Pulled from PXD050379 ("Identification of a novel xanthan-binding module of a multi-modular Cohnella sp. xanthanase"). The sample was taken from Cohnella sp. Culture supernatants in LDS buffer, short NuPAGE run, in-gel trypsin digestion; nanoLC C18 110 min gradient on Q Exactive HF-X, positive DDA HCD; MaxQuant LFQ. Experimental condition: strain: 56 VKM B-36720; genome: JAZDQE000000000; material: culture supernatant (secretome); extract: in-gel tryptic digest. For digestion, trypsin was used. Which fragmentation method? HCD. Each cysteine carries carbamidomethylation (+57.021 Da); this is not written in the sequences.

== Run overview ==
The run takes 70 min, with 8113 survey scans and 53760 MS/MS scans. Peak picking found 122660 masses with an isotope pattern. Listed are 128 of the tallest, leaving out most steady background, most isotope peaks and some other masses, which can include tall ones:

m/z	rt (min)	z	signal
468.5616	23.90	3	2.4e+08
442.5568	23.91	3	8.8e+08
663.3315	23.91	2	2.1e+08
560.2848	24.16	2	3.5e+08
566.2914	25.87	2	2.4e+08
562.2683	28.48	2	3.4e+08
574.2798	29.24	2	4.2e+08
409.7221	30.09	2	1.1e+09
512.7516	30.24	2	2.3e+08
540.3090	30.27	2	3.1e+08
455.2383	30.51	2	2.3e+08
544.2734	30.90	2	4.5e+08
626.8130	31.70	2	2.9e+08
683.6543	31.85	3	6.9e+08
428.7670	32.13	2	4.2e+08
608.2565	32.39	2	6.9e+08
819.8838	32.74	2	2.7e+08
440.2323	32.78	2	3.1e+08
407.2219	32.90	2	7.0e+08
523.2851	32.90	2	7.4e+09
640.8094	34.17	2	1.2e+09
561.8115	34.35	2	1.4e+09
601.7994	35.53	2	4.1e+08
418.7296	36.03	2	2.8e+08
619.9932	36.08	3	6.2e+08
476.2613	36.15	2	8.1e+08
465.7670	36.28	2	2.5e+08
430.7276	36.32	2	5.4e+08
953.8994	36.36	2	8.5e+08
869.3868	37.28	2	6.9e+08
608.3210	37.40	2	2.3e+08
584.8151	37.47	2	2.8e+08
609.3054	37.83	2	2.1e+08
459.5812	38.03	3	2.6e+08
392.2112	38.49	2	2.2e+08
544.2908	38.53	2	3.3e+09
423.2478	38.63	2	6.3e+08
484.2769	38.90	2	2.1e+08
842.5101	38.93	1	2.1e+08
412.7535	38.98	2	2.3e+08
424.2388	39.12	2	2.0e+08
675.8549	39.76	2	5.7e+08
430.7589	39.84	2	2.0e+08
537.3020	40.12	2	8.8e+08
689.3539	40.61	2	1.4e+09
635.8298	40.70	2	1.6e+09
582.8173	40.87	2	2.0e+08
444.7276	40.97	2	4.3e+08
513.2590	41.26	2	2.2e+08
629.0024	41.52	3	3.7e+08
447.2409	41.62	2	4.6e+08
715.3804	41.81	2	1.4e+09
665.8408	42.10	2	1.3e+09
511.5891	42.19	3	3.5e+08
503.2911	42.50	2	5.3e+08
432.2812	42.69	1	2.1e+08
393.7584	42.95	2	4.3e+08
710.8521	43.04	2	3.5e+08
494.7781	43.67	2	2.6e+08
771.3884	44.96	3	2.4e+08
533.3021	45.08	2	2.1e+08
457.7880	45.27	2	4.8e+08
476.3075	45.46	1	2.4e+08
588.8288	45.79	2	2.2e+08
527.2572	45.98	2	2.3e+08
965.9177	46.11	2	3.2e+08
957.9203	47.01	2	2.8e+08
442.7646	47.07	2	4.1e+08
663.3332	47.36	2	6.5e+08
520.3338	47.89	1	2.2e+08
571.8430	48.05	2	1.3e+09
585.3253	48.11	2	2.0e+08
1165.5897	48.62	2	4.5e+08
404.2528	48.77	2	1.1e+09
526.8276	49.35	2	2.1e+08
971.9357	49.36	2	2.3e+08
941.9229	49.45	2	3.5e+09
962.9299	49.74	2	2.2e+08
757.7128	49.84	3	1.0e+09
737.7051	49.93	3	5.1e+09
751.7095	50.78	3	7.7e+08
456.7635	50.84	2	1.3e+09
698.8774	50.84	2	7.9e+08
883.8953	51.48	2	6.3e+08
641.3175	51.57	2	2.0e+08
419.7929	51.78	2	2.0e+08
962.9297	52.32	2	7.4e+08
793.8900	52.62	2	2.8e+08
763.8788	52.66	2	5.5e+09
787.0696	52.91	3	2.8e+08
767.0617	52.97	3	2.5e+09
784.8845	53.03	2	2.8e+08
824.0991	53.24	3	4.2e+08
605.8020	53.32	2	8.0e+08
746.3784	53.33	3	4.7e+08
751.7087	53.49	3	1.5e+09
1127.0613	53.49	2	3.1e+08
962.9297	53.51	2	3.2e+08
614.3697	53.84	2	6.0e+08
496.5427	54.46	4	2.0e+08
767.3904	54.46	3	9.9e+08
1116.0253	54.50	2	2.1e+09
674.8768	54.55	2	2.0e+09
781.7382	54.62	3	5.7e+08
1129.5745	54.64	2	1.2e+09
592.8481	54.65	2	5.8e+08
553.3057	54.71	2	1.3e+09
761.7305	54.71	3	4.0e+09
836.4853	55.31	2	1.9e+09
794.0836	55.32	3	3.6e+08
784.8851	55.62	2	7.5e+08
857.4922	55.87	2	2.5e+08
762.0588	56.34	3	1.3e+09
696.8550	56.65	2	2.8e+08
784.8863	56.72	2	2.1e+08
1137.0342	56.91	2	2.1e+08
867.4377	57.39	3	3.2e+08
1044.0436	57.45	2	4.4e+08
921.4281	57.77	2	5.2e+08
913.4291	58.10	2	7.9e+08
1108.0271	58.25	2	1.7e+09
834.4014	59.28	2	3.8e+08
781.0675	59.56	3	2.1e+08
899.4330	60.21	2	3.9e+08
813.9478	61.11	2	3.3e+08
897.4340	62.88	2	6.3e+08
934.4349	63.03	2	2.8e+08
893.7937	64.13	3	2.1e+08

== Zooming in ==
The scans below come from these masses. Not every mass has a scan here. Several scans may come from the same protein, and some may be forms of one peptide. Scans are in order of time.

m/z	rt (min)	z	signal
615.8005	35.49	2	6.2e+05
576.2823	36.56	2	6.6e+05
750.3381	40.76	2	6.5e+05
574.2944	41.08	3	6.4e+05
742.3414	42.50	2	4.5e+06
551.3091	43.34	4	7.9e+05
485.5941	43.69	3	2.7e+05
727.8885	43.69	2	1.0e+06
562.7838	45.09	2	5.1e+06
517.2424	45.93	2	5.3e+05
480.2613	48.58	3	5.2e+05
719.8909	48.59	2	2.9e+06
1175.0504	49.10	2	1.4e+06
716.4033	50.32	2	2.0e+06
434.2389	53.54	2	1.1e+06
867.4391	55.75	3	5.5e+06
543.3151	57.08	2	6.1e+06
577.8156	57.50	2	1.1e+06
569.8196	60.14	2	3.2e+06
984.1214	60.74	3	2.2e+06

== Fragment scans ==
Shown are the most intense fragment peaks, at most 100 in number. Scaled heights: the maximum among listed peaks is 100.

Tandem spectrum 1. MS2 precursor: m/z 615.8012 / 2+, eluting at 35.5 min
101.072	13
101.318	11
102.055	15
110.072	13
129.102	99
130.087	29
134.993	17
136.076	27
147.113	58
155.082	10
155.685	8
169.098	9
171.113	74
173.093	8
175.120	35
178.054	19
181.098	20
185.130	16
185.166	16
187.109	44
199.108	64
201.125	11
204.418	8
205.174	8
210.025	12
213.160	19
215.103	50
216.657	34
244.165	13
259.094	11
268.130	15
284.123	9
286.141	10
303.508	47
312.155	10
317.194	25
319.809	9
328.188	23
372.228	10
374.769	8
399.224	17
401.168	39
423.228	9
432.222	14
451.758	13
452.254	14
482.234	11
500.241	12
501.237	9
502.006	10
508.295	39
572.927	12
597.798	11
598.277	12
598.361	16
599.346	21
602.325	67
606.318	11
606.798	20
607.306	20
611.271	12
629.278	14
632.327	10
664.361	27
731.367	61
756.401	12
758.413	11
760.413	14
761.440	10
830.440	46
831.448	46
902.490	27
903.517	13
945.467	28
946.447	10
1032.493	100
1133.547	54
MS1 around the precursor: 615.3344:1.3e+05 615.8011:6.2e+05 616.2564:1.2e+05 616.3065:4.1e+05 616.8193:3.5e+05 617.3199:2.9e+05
Peak annotations: y1 +R = 175.120 | y3 +AA = 317.194 | y4 +D = 432.222 | y6 +GL = 602.325 | y7 +E = 731.367 | y8 +V = 830.440 | y9 +D = 945.467 | y10 +S = 1032.493 | y11 +T = 1133.547 | b2 +PT = 199.108 | b3 +S = 286.141 | b4 +D = 401.168 | b5 +V = 500.241 | b6 +E = 629.278 | b2-H2O = 181.098 | b3-H2O = 268.130 | b6-H2O = 611.271 | a2 = 171.113 | precursor-H2O^2+ = 606.798 | internal VEGL = 399.224 | immonium E = 102.055 | y8 isotope = 831.448
Best match: PTSDVEGLDAAR
Assignment confidence: 0.99
Protein: Homoserine dehydrogenase (KB449_07850, A0ABT6TDU3, Cohnella hashimotonis)

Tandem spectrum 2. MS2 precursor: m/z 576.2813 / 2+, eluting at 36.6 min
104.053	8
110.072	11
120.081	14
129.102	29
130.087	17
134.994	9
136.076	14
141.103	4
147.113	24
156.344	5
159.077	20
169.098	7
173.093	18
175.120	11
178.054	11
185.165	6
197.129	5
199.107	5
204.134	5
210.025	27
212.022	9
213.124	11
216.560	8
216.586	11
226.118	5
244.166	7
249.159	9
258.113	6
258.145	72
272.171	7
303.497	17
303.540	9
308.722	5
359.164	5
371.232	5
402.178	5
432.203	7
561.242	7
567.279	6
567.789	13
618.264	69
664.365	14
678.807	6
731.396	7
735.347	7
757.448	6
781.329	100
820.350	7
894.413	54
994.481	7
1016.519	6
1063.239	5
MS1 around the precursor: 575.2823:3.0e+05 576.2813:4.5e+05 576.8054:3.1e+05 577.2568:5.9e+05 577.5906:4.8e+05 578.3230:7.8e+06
Peak annotations: -
Best match: no reliable match

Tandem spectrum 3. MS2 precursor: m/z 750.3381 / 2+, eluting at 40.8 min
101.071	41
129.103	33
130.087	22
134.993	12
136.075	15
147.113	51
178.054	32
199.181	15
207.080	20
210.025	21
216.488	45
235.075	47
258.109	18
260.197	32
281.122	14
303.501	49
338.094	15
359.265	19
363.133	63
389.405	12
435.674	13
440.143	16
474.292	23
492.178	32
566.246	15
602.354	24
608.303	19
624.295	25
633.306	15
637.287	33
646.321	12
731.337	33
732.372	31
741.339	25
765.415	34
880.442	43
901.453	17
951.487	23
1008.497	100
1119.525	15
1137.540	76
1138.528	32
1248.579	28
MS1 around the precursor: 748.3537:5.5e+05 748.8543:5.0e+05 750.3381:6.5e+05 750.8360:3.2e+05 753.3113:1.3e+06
Peak annotations: y1 +K = 147.113 | y2 +L = 260.197 | y3 +V = 359.265 | y4 +D = 474.292 | y5 +Q = 602.354 | y6 +Y = 765.415 | y7 +D = 880.442 | y8 +A = 951.487 | y9 +G = 1008.497 | y10 +E = 1137.540 | y11^2+ +Q = 633.306 | b2 +M[Oxidation]S = 235.075 | b3 +Q = 363.133 | b4 +E = 492.178 | y1-H2O = 129.103 | y1-NH3 = 130.087 | y10-H2O = 1119.525 | y11-NH3 = 1248.579 | y11-H2O^2+ = 624.295 | a2 = 207.080 | precursor-H2O^2+ = 741.339 | internal QE = 258.109 | immonium Q = 101.071 | immonium Y = 136.075
Best match: M[Oxidation]SQEGADYQDVLK
Assignment confidence: 0.99
Protein: Homoserine dehydrogenase (KB449_07850, A0ABT6TDU3, Cohnella hashimotonis)

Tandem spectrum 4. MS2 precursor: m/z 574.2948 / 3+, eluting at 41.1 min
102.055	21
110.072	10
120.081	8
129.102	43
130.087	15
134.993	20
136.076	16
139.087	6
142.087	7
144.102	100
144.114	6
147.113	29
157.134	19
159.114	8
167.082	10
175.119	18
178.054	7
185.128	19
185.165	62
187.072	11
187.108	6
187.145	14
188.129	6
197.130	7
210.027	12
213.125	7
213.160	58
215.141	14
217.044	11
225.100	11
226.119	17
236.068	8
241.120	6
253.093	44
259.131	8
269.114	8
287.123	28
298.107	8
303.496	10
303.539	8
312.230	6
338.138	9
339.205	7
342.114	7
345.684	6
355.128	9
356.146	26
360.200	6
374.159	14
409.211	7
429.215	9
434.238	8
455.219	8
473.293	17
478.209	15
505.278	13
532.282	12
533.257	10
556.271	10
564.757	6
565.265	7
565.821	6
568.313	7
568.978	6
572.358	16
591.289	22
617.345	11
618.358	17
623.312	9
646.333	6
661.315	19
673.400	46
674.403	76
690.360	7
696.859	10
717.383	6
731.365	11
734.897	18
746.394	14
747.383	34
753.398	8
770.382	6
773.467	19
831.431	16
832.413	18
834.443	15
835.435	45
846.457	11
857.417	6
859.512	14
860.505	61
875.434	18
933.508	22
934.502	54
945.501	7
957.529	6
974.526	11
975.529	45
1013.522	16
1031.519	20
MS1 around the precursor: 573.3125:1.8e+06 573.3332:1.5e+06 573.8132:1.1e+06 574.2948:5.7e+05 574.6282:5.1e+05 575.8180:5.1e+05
Peak annotations: y1 +K = 147.113 | y5 = 617.345 | y6 +E = 746.394 | y7 +E = 875.434 | y9 +GV = 1031.519 | y13^2+ = 734.897 | b2 +DH = 253.093 | b4 +PQ = 478.209 | b5 +L = 591.289 | b6 +V = 690.360 | b6^2+ = 345.684 | b7 +G = 747.383 | b8 +V = 846.457 | y1-H2O = 129.102 | y1-NH3 = 130.087 | y7-H2O = 857.417 | y7-H2O^2+ = 429.215 | y9-H2O = 1013.522 | a2 = 225.100 | immonium E = 102.055 | immonium H = 110.072 | immonium Y = 136.076
Best match: DHPQLVGVEEGHYLK
Assignment confidence: 0.99
Protein: Class I SAM-dependent rRNA methyltransferase (KB449_16775, A0ABT6TIG5, Cohnella hashimotonis)

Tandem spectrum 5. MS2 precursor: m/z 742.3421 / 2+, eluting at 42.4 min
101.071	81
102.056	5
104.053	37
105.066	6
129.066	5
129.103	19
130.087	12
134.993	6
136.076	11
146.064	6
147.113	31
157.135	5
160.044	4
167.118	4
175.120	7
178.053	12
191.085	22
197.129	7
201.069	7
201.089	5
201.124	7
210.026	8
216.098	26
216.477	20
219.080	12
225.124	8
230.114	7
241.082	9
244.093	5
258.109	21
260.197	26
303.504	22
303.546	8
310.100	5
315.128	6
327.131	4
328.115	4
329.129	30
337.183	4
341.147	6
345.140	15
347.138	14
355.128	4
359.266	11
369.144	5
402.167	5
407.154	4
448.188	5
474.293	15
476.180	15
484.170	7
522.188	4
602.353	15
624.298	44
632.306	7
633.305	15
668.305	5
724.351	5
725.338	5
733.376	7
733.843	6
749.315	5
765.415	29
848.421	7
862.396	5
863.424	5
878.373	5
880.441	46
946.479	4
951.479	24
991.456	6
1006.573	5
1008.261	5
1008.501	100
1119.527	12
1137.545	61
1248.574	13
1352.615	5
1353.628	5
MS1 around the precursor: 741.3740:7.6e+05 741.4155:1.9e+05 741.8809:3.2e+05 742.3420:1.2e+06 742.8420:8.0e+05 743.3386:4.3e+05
Against scan 3, the neutral mass is about 15.99 Da lighter. The peaks in common include that scan's y4, y5, y6, y7, y8, y9, y10 and y11^2+. Shifted by that mass: scan 3's b2 to 219.080, b3 to 347.138, b4 to 476.180.
Peak annotations: y1 +K = 147.113 | y2 +L = 260.197 | y3 +V = 359.266 | y4 +D = 474.293 | y5 +Q = 602.353 | y6 +Y = 765.415 | y7 +D = 880.441 | y8 +A = 951.479 | y9 +G = 1008.501 | y10 +E = 1137.545 | y11^2+ +Q = 633.305 | b2 +MS = 219.080 | b3 +Q = 347.138 | b4 +E = 476.180 | y1-H2O = 129.103 | y1-NH3 = 130.087 | y7-NH3 = 863.424 | y10-H2O = 1119.527 | y11-NH3 = 1248.574 | y11-H2O^2+ = 624.298 | y12-NH3^2+ = 668.305 | b2-H2O = 201.069 | b3-H2O = 329.129 | a2 = 191.085 | a4 = 448.188 | internal GA = 129.066 | internal SQ = 216.098 | internal QE-CO = 230.114 | internal QD = 244.093 | internal QE = 258.109 | internal QEG = 315.128 | internal SQE-H2O = 327.131 | internal SQE = 345.140 | internal DYQ = 407.154 | immonium Q = 101.071 | immonium E = 102.056 | immonium M = 104.053 | immonium Y = 136.076
Best match: MSQEGADYQDVLK
Assignment confidence: 0.99
Protein: Homoserine dehydrogenase (KB449_07850, A0ABT6TDU3, Cohnella hashimotonis)

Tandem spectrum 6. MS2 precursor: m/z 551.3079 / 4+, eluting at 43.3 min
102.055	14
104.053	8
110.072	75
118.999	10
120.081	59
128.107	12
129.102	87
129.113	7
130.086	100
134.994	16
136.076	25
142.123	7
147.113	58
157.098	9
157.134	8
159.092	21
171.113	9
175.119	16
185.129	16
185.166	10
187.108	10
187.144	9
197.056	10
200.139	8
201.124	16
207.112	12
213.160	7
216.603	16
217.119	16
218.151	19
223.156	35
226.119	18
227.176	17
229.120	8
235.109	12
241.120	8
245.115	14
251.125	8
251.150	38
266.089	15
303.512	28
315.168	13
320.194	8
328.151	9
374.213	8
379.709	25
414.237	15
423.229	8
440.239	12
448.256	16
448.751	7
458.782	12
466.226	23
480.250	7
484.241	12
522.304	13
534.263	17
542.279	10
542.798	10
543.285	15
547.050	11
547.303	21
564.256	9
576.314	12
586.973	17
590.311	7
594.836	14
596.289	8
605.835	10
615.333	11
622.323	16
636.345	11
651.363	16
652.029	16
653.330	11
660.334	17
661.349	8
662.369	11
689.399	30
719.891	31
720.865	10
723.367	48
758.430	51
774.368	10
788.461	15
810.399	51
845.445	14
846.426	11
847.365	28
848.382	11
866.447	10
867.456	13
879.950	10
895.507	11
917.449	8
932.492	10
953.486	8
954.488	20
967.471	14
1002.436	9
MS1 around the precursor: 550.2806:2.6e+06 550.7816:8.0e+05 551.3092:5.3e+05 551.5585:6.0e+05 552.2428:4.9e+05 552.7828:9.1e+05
Peak annotations: y1 +K = 147.113 | y2 +A = 218.151 | y7 = 758.430 | y8 +H = 895.507 | y8^2+ = 448.256 | y11^2+ +MAL = 605.835 | y12^2+ +L = 662.369 | y13^2+ +D = 719.891 | y18^3+ = 651.363 | b2 +HI = 251.150 | b5 +VTA = 522.304 | b6 +N = 636.345 | b8^2+ +KD = 440.239 | b16^2+ = 879.950 | b16^3+ = 586.973 | y1-H2O = 129.102 | y1-NH3 = 130.086 | y2-H2O = 200.139 | y2-NH3 = 201.124 | b7-NH3^2+ = 374.213 | a2 = 223.156 | precursor-NH3^4+ = 547.050 | immonium E = 102.055 | immonium M = 104.053 | immonium H = 110.072 | precursor-NH3^4+ isotope = 547.303
Best match: HIVTANKDLMALHGQEILAK
Assignment confidence: 0.99
Protein: Homoserine dehydrogenase (KB449_07850, A0ABT6TDU3, Cohnella hashimotonis)

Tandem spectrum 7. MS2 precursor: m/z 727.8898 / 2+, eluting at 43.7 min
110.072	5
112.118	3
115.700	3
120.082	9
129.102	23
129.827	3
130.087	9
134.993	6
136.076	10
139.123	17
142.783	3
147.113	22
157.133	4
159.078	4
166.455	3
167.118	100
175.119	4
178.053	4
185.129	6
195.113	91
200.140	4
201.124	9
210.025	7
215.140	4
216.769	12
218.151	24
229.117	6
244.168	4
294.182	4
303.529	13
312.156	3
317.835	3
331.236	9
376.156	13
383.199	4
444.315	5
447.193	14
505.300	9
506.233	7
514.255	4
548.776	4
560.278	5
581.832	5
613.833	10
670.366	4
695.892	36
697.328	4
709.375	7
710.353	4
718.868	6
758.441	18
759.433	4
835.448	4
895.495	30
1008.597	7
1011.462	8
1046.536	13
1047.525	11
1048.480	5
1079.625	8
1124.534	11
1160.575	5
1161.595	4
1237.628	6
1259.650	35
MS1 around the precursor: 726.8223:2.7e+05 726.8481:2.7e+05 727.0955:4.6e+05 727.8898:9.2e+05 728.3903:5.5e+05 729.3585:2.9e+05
Against scan 6, the neutral mass is about 747.44 Da lighter. Recurring here: scan 6's y1, y2, y7 and y8. Moved by the same mass, divided by the ion's charge: scan 6's b16^2+ to 506.233 (b9^2+ here).
Peak annotations: y1 +K = 147.113 | y2 +A = 218.151 | y3 +L = 331.236 | y4 +I = 444.315 | y7 +GQE = 758.441 | y8 +H = 895.495 | y9 +L = 1008.597 | y10 +A = 1079.625 | y11^2+ +M[Oxidation] = 613.833 | y12^2+ +L = 670.366 | b2 +DL = 229.117 | b3 +M[Oxidation] = 376.156 | b4 +A = 447.193 | b5 +L = 560.278 | b6 +H = 697.328 | b9 +GQE = 1011.462 | b9^2+ = 506.233 | b10 +I = 1124.534 | b11 +L = 1237.628 | y1-H2O = 129.102 | y1-NH3 = 130.087 | y2-H2O = 200.140 | y11-CH4SO^2+ = 581.832 | b3-CH4SO = 312.156 | a2 = 201.124 | precursor-CH4SO^2+ = 695.892 | precursor-H2O^2+ = 718.868 | immonium H = 110.072
Best match: DLM[Oxidation]ALHGQEILAK
Assignment confidence: 0.99
Protein: Homoserine dehydrogenase (KB449_07850, A0ABT6TDU3, Cohnella hashimotonis)

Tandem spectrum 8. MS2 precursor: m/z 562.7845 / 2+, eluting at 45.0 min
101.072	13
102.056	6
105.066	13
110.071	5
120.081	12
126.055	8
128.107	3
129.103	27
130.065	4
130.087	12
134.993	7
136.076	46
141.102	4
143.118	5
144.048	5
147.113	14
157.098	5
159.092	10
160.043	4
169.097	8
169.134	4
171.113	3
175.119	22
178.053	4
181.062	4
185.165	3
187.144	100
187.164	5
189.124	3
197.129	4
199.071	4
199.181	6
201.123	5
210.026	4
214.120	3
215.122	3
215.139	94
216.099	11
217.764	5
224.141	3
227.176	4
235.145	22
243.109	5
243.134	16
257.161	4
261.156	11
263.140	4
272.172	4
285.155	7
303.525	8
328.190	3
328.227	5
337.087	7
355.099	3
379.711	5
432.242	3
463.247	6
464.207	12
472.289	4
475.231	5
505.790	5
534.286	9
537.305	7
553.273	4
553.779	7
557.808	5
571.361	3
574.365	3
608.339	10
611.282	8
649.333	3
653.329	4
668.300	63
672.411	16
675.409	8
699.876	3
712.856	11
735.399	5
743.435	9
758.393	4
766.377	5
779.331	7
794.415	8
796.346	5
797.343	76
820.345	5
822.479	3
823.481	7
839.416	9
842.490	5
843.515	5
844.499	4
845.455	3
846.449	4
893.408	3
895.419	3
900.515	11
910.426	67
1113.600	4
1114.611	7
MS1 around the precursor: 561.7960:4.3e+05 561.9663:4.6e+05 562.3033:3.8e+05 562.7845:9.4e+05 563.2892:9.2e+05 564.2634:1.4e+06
Peak annotations: y1 +R = 175.119 | y4 +SSD = 464.207 | y5 +F = 611.282 | y6 +G = 668.300 | y7 +E = 797.343 | y8 +I = 910.426 | b2 +TL = 215.139 | b3 +I = 328.227 | y7-H2O = 779.331 | y8-NH3 = 893.408 | b2-H2O = 197.129 | a2 = 187.144 | precursor-H2O^2+ = 553.779 | internal LI-CO = 199.181 | internal LI = 227.176 | internal IE = 243.134 | immonium E = 102.056 | immonium F = 120.081
Best match: TLIEGFSSDR
Assignment confidence: 0.99
Protein: Homoserine dehydrogenase (KB449_07850, A0ABT6TDU3, Cohnella hashimotonis)

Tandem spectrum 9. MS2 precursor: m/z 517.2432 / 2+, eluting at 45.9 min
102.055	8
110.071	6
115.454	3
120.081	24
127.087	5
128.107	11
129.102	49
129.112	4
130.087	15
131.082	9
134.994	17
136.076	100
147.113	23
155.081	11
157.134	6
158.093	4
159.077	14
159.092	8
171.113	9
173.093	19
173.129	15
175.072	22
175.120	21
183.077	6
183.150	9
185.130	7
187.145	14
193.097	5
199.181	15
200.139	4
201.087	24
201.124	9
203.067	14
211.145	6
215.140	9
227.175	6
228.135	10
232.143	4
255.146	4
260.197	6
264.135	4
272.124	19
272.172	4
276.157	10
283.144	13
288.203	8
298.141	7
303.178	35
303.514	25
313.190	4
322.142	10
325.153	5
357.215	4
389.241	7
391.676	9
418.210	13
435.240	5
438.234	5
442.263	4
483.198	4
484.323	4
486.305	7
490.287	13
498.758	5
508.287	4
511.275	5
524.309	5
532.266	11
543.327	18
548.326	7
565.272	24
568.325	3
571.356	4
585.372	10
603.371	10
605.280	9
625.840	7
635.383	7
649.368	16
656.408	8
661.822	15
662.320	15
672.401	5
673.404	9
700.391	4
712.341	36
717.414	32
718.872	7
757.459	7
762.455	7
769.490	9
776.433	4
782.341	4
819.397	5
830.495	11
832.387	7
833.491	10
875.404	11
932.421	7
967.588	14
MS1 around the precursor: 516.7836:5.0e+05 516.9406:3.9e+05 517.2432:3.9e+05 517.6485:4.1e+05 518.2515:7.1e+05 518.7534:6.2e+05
Peak annotations: y1 +R = 175.120 | y2 +Q = 303.178 | y3 +D = 418.210 | y4 +F = 565.272 | y4^2+ = 283.144 | y5 +F = 712.341 | y6 +Y = 875.404 | y7 +G = 932.421 | b2 +TG = 159.077 | b3 +Y = 322.142 | y1-NH3 = 158.093 | a2 = 131.082 | immonium F = 120.081 | immonium R = 129.112 | immonium Y = 136.076
Best match: TGYFFDQR
Assignment confidence: 0.99
Protein: Class I SAM-dependent rRNA methyltransferase (KB449_16775, A0ABT6TIG5, Cohnella hashimotonis)

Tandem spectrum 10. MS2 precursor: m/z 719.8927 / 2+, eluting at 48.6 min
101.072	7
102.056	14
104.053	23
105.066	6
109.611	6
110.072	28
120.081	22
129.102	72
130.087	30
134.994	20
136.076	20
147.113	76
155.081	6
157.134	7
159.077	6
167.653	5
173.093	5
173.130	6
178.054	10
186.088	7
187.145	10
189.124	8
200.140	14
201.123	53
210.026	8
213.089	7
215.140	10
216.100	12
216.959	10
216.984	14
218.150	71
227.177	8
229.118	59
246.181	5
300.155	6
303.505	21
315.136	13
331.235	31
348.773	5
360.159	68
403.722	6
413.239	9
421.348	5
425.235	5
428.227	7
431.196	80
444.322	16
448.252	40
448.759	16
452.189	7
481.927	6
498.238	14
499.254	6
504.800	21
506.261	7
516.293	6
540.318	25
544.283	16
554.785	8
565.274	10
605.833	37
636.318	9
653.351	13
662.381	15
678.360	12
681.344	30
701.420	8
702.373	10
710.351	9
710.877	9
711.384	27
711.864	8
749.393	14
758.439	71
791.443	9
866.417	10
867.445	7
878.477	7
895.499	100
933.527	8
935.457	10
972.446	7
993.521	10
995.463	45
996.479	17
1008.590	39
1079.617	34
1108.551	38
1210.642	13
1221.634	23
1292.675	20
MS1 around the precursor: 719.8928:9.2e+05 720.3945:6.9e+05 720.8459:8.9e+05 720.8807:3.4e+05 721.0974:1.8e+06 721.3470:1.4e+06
Relative to scan 7, this peptide measures about 15.99 Da lighter. Recurring here: scan 7's y1, y2, y3, y4, y7, y8, y9 and y10. Shifted by that mass: scan 7's b3 to 360.159, b4 to 431.196, b5 to 544.283, b6 to 681.344, b9 to 995.463.
Peak annotations: y1 +K = 147.113 | y2 +A = 218.150 | y3 +L = 331.235 | y4 +I = 444.322 | y6 +QE = 701.420 | y7 +G = 758.439 | y8 +H = 895.499 | y8^2+ = 448.252 | y9 +L = 1008.590 | y9^2+ = 504.800 | y10 +A = 1079.617 | y10^2+ = 540.318 | y11 +M = 1210.642 | y11^2+ = 605.833 | y12^2+ +L = 662.381 | b2 +DL = 229.118 | b3 +M = 360.159 | b4 +A = 431.196 | b5 +L = 544.283 | b6 +H = 681.344 | b8 +GQ = 866.417 | b9 +E = 995.463 | b9^2+ = 498.238 | b10 +I = 1108.551 | b10^2+ = 554.785 | b11 +L = 1221.634 | b12 +A = 1292.675 | y1-H2O = 129.102 | y1-NH3 = 130.087 | y2-H2O = 200.140 | y8-NH3 = 878.477 | a2 = 201.123 | precursor-H2O^2+ = 710.877 | precursor-NH3^2+ = 711.384 | internal GQ = 186.088 | internal IL = 227.177 | internal HGQE = 452.189 | immonium Q = 101.072 | immonium E = 102.056 | immonium M = 104.053 | immonium H = 110.072
Best match: DLMALHGQEILAK
Assignment confidence: 0.99
Protein: Homoserine dehydrogenase (KB449_07850, A0ABT6TDU3, Cohnella hashimotonis)

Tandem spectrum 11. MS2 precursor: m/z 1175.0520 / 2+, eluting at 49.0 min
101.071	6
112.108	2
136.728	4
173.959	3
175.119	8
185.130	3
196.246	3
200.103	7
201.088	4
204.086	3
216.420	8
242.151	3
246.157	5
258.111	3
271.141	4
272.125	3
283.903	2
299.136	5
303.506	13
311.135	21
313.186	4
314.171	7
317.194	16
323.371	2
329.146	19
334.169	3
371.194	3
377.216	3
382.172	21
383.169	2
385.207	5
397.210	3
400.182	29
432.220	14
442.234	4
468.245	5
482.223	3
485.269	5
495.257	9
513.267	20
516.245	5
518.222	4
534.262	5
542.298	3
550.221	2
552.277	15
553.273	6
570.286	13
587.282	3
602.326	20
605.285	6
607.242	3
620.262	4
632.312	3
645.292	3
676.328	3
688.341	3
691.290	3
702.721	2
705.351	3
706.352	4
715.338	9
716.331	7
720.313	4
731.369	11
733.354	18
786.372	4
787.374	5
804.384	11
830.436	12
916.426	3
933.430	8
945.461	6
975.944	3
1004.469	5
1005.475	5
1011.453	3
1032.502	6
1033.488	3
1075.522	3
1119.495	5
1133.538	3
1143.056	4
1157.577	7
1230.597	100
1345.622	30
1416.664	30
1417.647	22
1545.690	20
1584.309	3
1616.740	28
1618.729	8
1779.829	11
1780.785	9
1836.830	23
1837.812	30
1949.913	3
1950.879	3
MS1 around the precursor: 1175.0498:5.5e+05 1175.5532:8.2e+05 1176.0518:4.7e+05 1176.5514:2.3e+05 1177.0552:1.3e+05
Relative to scan 1, this peptide measures about 1118.50 Da heavier. The peaks in common include scan 1's y3, y4, y6, y7, y8, y9, y10 and y11. Shifted by that mass: that scan's b5 to 1618.729 (b16 here).
Peak annotations: y1 +R = 175.119 | y2 +A = 246.157 | y3 +A = 317.194 | y4 +D = 432.220 | y6 +GL = 602.326 | y7 +E = 731.369 | y8 +V = 830.436 | y9 +D = 945.461 | y10 +S = 1032.502 | y11 +T = 1133.538 | y12 +P = 1230.597 | y13 +D = 1345.622 | y14 +A = 1416.664 | y15 +E = 1545.690 | y16 +A = 1616.740 | y18 +GY = 1836.830 | y19 +L = 1949.913 | b2 +EA = 201.088 | b3 +Q = 329.146 | b4 +A = 400.182 | b5 +L = 513.267 | b6 +G = 570.286 | b7 +Y = 733.354 | b8 +A = 804.384 | b9 +E = 933.430 | b10 +A = 1004.469 | b11 +D = 1119.495 | b16 = 1618.729 | b3-H2O = 311.135 | b4-H2O = 382.172 | b5-H2O = 495.257 | b6-H2O = 552.277 | b7-H2O = 715.338 | b7-NH3 = 716.331 | b8-H2O = 786.372 | a5 = 485.269 | internal AL = 185.130 | internal AQ = 200.103 | internal ALG = 242.151 | internal DAA = 258.111 | internal AQA = 271.141 | internal AEA = 272.125 | internal QAL = 313.186 | internal LDAA = 371.194 | immonium Q = 101.071 | b10 isotope = 1005.475
Best match: EAQALGYAEADPTSDVEGLDAAR
Assignment confidence: 0.99
Protein: Homoserine dehydrogenase (KB449_07850, A0ABT6TDU3, Cohnella hashimotonis)

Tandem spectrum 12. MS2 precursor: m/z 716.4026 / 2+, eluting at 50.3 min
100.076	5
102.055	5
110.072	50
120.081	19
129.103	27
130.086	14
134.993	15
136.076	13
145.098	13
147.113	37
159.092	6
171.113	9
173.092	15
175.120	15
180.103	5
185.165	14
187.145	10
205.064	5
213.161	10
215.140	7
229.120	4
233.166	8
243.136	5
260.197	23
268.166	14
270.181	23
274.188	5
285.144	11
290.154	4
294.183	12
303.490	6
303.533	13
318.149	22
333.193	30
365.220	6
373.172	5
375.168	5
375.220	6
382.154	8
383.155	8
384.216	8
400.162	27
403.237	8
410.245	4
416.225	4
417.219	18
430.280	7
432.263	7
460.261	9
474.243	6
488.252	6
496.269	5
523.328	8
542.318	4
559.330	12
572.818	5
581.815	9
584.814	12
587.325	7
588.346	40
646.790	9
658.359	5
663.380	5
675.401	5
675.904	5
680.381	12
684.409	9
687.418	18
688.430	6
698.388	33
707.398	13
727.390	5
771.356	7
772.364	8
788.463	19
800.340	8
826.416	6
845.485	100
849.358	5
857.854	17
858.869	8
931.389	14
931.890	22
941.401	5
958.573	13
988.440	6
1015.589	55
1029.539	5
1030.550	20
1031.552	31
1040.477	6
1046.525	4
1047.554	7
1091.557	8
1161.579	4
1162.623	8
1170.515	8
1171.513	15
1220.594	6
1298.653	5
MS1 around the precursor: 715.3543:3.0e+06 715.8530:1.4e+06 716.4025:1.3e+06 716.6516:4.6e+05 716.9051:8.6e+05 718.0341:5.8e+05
Peak annotations: y1 +R = 175.120 | y2 +V = 274.188 | y4 +GV = 430.280 | y6 +GT = 588.346 | y7 +V = 687.418 | y8 +T = 788.463 | y9 +G = 845.485 | y10 +L = 958.573 | y11 +G = 1015.589 | y12 +M[Oxidation] = 1162.623 | y12^2+ = 581.815 | b3 +VGL = 270.181 | b4 +M[Oxidation] = 417.219 | b5 +G = 474.243 | b6 +L = 587.325 | y12-H2O^2+ = 572.818 | y14-NH3^2+ = 658.359 | b5-CH4SO = 410.245 | b6-CH4SO = 523.328 | b8-H2O = 727.390 | a2 = 129.103 | a6 = 559.330 | precursor-CH4SO^2+ = 684.409 | precursor-H2O^2+ = 707.398 | internal GLM[Oxidation] = 318.149 | internal GLM[Oxidation]G = 375.168
Best match: VGLM[Oxidation]GLGTVGTGVVR
Assignment confidence: 0.99
Protein: Homoserine dehydrogenase (KB449_07850, A0ABT6TDU3, Cohnella hashimotonis)

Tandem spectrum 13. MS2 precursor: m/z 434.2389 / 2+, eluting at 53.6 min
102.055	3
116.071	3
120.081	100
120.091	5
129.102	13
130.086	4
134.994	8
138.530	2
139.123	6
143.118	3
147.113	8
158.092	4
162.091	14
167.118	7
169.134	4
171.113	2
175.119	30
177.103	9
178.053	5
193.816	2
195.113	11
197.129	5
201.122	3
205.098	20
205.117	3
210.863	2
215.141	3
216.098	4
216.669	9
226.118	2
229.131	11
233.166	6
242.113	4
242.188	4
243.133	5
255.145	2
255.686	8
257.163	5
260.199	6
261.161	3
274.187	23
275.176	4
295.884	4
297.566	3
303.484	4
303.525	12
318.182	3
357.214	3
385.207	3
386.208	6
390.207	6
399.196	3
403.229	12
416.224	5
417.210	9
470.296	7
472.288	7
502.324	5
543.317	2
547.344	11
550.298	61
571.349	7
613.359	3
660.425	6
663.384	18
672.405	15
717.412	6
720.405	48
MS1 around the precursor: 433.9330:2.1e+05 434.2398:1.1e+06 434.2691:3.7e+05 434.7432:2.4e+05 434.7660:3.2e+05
Peak annotations: y1 +R = 175.119 | y2 +V = 274.187 | y3 +E = 403.229 | y4 +F = 550.298 | y5 +I = 663.384 | y6 +G = 720.405 | b2 +FG = 205.098 | b3 +I = 318.182 | y1-NH3 = 158.092 | y2-NH3 = 257.163 | y3-NH3 = 386.208 | a2 = 177.103 | internal GI-CO = 143.118 | internal GI = 171.113 | internal IF-CO = 233.166 | internal IF = 261.161 | immonium E = 102.055 | immonium F = 120.081
Best match: FGIFEVR
Assignment confidence: 0.99
Protein: Class I SAM-dependent rRNA methyltransferase (KB449_16775, A0ABT6TIG5, Cohnella hashimotonis)

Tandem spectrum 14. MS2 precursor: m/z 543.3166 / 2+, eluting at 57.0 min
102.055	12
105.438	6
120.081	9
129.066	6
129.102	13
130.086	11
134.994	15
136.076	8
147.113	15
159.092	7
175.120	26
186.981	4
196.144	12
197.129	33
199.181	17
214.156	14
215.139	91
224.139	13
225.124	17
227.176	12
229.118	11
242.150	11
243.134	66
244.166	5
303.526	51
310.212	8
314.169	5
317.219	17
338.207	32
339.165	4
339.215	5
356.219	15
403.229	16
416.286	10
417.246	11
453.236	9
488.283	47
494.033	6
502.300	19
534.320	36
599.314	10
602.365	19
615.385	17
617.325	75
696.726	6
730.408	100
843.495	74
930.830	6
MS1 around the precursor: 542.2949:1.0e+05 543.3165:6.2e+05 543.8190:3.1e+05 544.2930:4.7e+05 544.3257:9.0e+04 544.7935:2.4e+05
Peak annotations: y1 +R = 175.120 | y3 +LE = 417.246 | y4 +A = 488.283 | y5 +E = 617.325 | y6 +L = 730.408 | y7 +L = 843.495 | b2 +EL = 243.134 | b3 +L = 356.219 | y5-H2O = 599.314 | b2-H2O = 225.124 | b3-H2O = 338.207 | a1 = 102.055 | a2 = 215.139 | internal LL-CO = 199.181 | internal LL = 227.176 | internal LEA = 314.169
Best match: ELLLEALER
Assignment confidence: 0.95
Protein: Homoserine dehydrogenase (KB449_07850, A0ABT6TDU3, Cohnella hashimotonis)

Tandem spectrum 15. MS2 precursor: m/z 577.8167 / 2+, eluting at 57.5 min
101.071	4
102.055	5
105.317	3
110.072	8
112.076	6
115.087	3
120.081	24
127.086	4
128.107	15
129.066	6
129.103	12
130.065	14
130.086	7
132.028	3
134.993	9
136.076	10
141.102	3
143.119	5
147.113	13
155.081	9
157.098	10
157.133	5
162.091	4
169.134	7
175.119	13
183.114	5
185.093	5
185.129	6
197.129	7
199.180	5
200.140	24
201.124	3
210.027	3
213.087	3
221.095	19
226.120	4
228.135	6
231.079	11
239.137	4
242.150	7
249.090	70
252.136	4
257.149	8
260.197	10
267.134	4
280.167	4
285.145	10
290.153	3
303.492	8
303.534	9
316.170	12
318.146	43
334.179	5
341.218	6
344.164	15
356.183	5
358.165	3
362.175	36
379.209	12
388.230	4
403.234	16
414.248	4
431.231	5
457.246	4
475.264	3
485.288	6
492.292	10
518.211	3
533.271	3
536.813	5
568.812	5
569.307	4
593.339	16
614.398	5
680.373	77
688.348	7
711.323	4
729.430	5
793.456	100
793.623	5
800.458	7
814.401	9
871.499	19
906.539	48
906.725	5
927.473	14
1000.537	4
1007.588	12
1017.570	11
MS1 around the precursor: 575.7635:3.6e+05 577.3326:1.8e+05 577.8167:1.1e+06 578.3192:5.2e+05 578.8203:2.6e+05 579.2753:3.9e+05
Peak annotations: y1 +R = 175.119 | y3 +GF = 379.209 | y4 +L = 492.292 | y5 +T = 593.339 | y6 +S = 680.373 | y7 +L = 793.456 | y8 +I = 906.539 | y9 +T = 1007.588 | b2 +M[Oxidation]T = 249.090 | b3 +I = 362.175 | y7-H2O^2+ = 388.230 | b2-CH4SO = 185.093 | b2-H2O = 231.079 | b3-H2O = 344.164 | b4-H2O = 457.246 | a2 = 221.095 | a3 = 334.179 | precursor-H2O^2+ = 568.812 | precursor-NH3^2+ = 569.307 | internal LS-H2O = 183.114 | internal LS = 201.124 | immonium F = 120.081
Best match: M[Oxidation]TILSTLGFR
Assignment confidence: 0.99
Protein: Homoserine dehydrogenase (KB449_07850, A0ABT6TDU3, Cohnella hashimotonis)

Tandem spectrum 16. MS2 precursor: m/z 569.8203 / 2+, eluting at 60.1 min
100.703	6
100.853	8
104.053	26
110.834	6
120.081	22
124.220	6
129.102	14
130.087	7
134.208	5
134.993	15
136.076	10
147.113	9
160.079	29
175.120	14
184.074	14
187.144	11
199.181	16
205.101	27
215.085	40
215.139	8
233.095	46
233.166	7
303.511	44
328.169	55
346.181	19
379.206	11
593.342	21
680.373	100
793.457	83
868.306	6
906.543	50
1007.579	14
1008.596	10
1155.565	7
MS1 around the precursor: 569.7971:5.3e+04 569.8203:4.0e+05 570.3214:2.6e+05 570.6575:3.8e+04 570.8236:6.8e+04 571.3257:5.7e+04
Compared with scan 15, this peptide measures about 15.99 Da lighter. The peaks in common include that scan's y1, y3, y5, y6, y7, y8 and y9. Moved by the same mass: scan 15's b2 to 233.095, b3 to 346.181.
Peak annotations: y1 +R = 175.120 | y3 +GF = 379.206 | y5 +TL = 593.342 | y6 +S = 680.373 | y7 +L = 793.457 | y8 +I = 906.543 | y9 +T = 1007.579 | b2 +MT = 233.095 | b3 +I = 346.181 | b2-H2O = 215.085 | b3-H2O = 328.169 | a2 = 205.101 | internal TI-CO = 187.144 | internal TI = 215.139 | immonium M = 104.053 | immonium F = 120.081
Best match: MTILSTLGFR
Assignment confidence: 0.99
Protein: Homoserine dehydrogenase (KB449_07850, A0ABT6TDU3, Cohnella hashimotonis)

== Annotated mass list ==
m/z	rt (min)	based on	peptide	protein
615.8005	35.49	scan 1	PTSDVEGLDAAR	Homoserine dehydrogenase (A0ABT6TDU3)
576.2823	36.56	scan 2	no label	-
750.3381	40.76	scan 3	M[Oxidation]SQEGADYQDVLK	Homoserine dehydrogenase (A0ABT6TDU3)
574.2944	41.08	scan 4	DHPQLVGVEEGHYLK	Class I SAM-dependent rRNA methyltransferase (A0ABT6TIG5)
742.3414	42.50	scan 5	MSQEGADYQDVLK	Homoserine dehydrogenase (A0ABT6TDU3)
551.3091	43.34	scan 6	HIVTANKDLMALHGQEILAK	Homoserine dehydrogenase (A0ABT6TDU3)
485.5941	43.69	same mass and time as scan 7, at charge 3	DLM[Oxidation]ALHGQEILAK	Homoserine dehydrogenase (A0ABT6TDU3)
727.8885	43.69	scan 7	DLM[Oxidation]ALHGQEILAK	Homoserine dehydrogenase (A0ABT6TDU3)
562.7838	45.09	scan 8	TLIEGFSSDR	Homoserine dehydrogenase (A0ABT6TDU3)
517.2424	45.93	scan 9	TGYFFDQR	Class I SAM-dependent rRNA methyltransferase (A0ABT6TIG5)
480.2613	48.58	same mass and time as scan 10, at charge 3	DLMALHGQEILAK	Homoserine dehydrogenase (A0ABT6TDU3)
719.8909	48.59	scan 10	DLMALHGQEILAK	Homoserine dehydrogenase (A0ABT6TDU3)
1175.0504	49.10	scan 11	EAQALGYAEADPTSDVEGLDAAR	Homoserine dehydrogenase (A0ABT6TDU3)
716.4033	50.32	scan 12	VGLM[Oxidation]GLGTVGTGVVR	Homoserine dehydrogenase (A0ABT6TDU3)
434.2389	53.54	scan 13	FGIFEVR	Class I SAM-dependent rRNA methyltransferase (A0ABT6TIG5)
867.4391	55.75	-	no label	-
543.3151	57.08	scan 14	ELLLEALER	Homoserine dehydrogenase (A0ABT6TDU3)
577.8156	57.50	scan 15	M[Oxidation]TILSTLGFR	Homoserine dehydrogenase (A0ABT6TDU3)
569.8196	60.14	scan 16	MTILSTLGFR	Homoserine dehydrogenase (A0ABT6TDU3)
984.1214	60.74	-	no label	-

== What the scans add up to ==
- Scans 1, 3, 5, 6, 7, 8, 10, 11, 12, 14, 15 and 16: 9 peptides of Homoserine dehydrogenase (KB449_07850, A0ABT6TDU3, Cohnella hashimotonis). These scans cover residues 6-20, 88-96, 99-118, 141-150, 169-204 and 206-215 of its 428 residues.
- Scans 4, 9 and 13: 3 peptides of Class I SAM-dependent rRNA methyltransferase (KB449_16775, A0ABT6TIG5, Cohnella hashimotonis). These scans cover residues 203-210 and 445-466 of its 471 residues.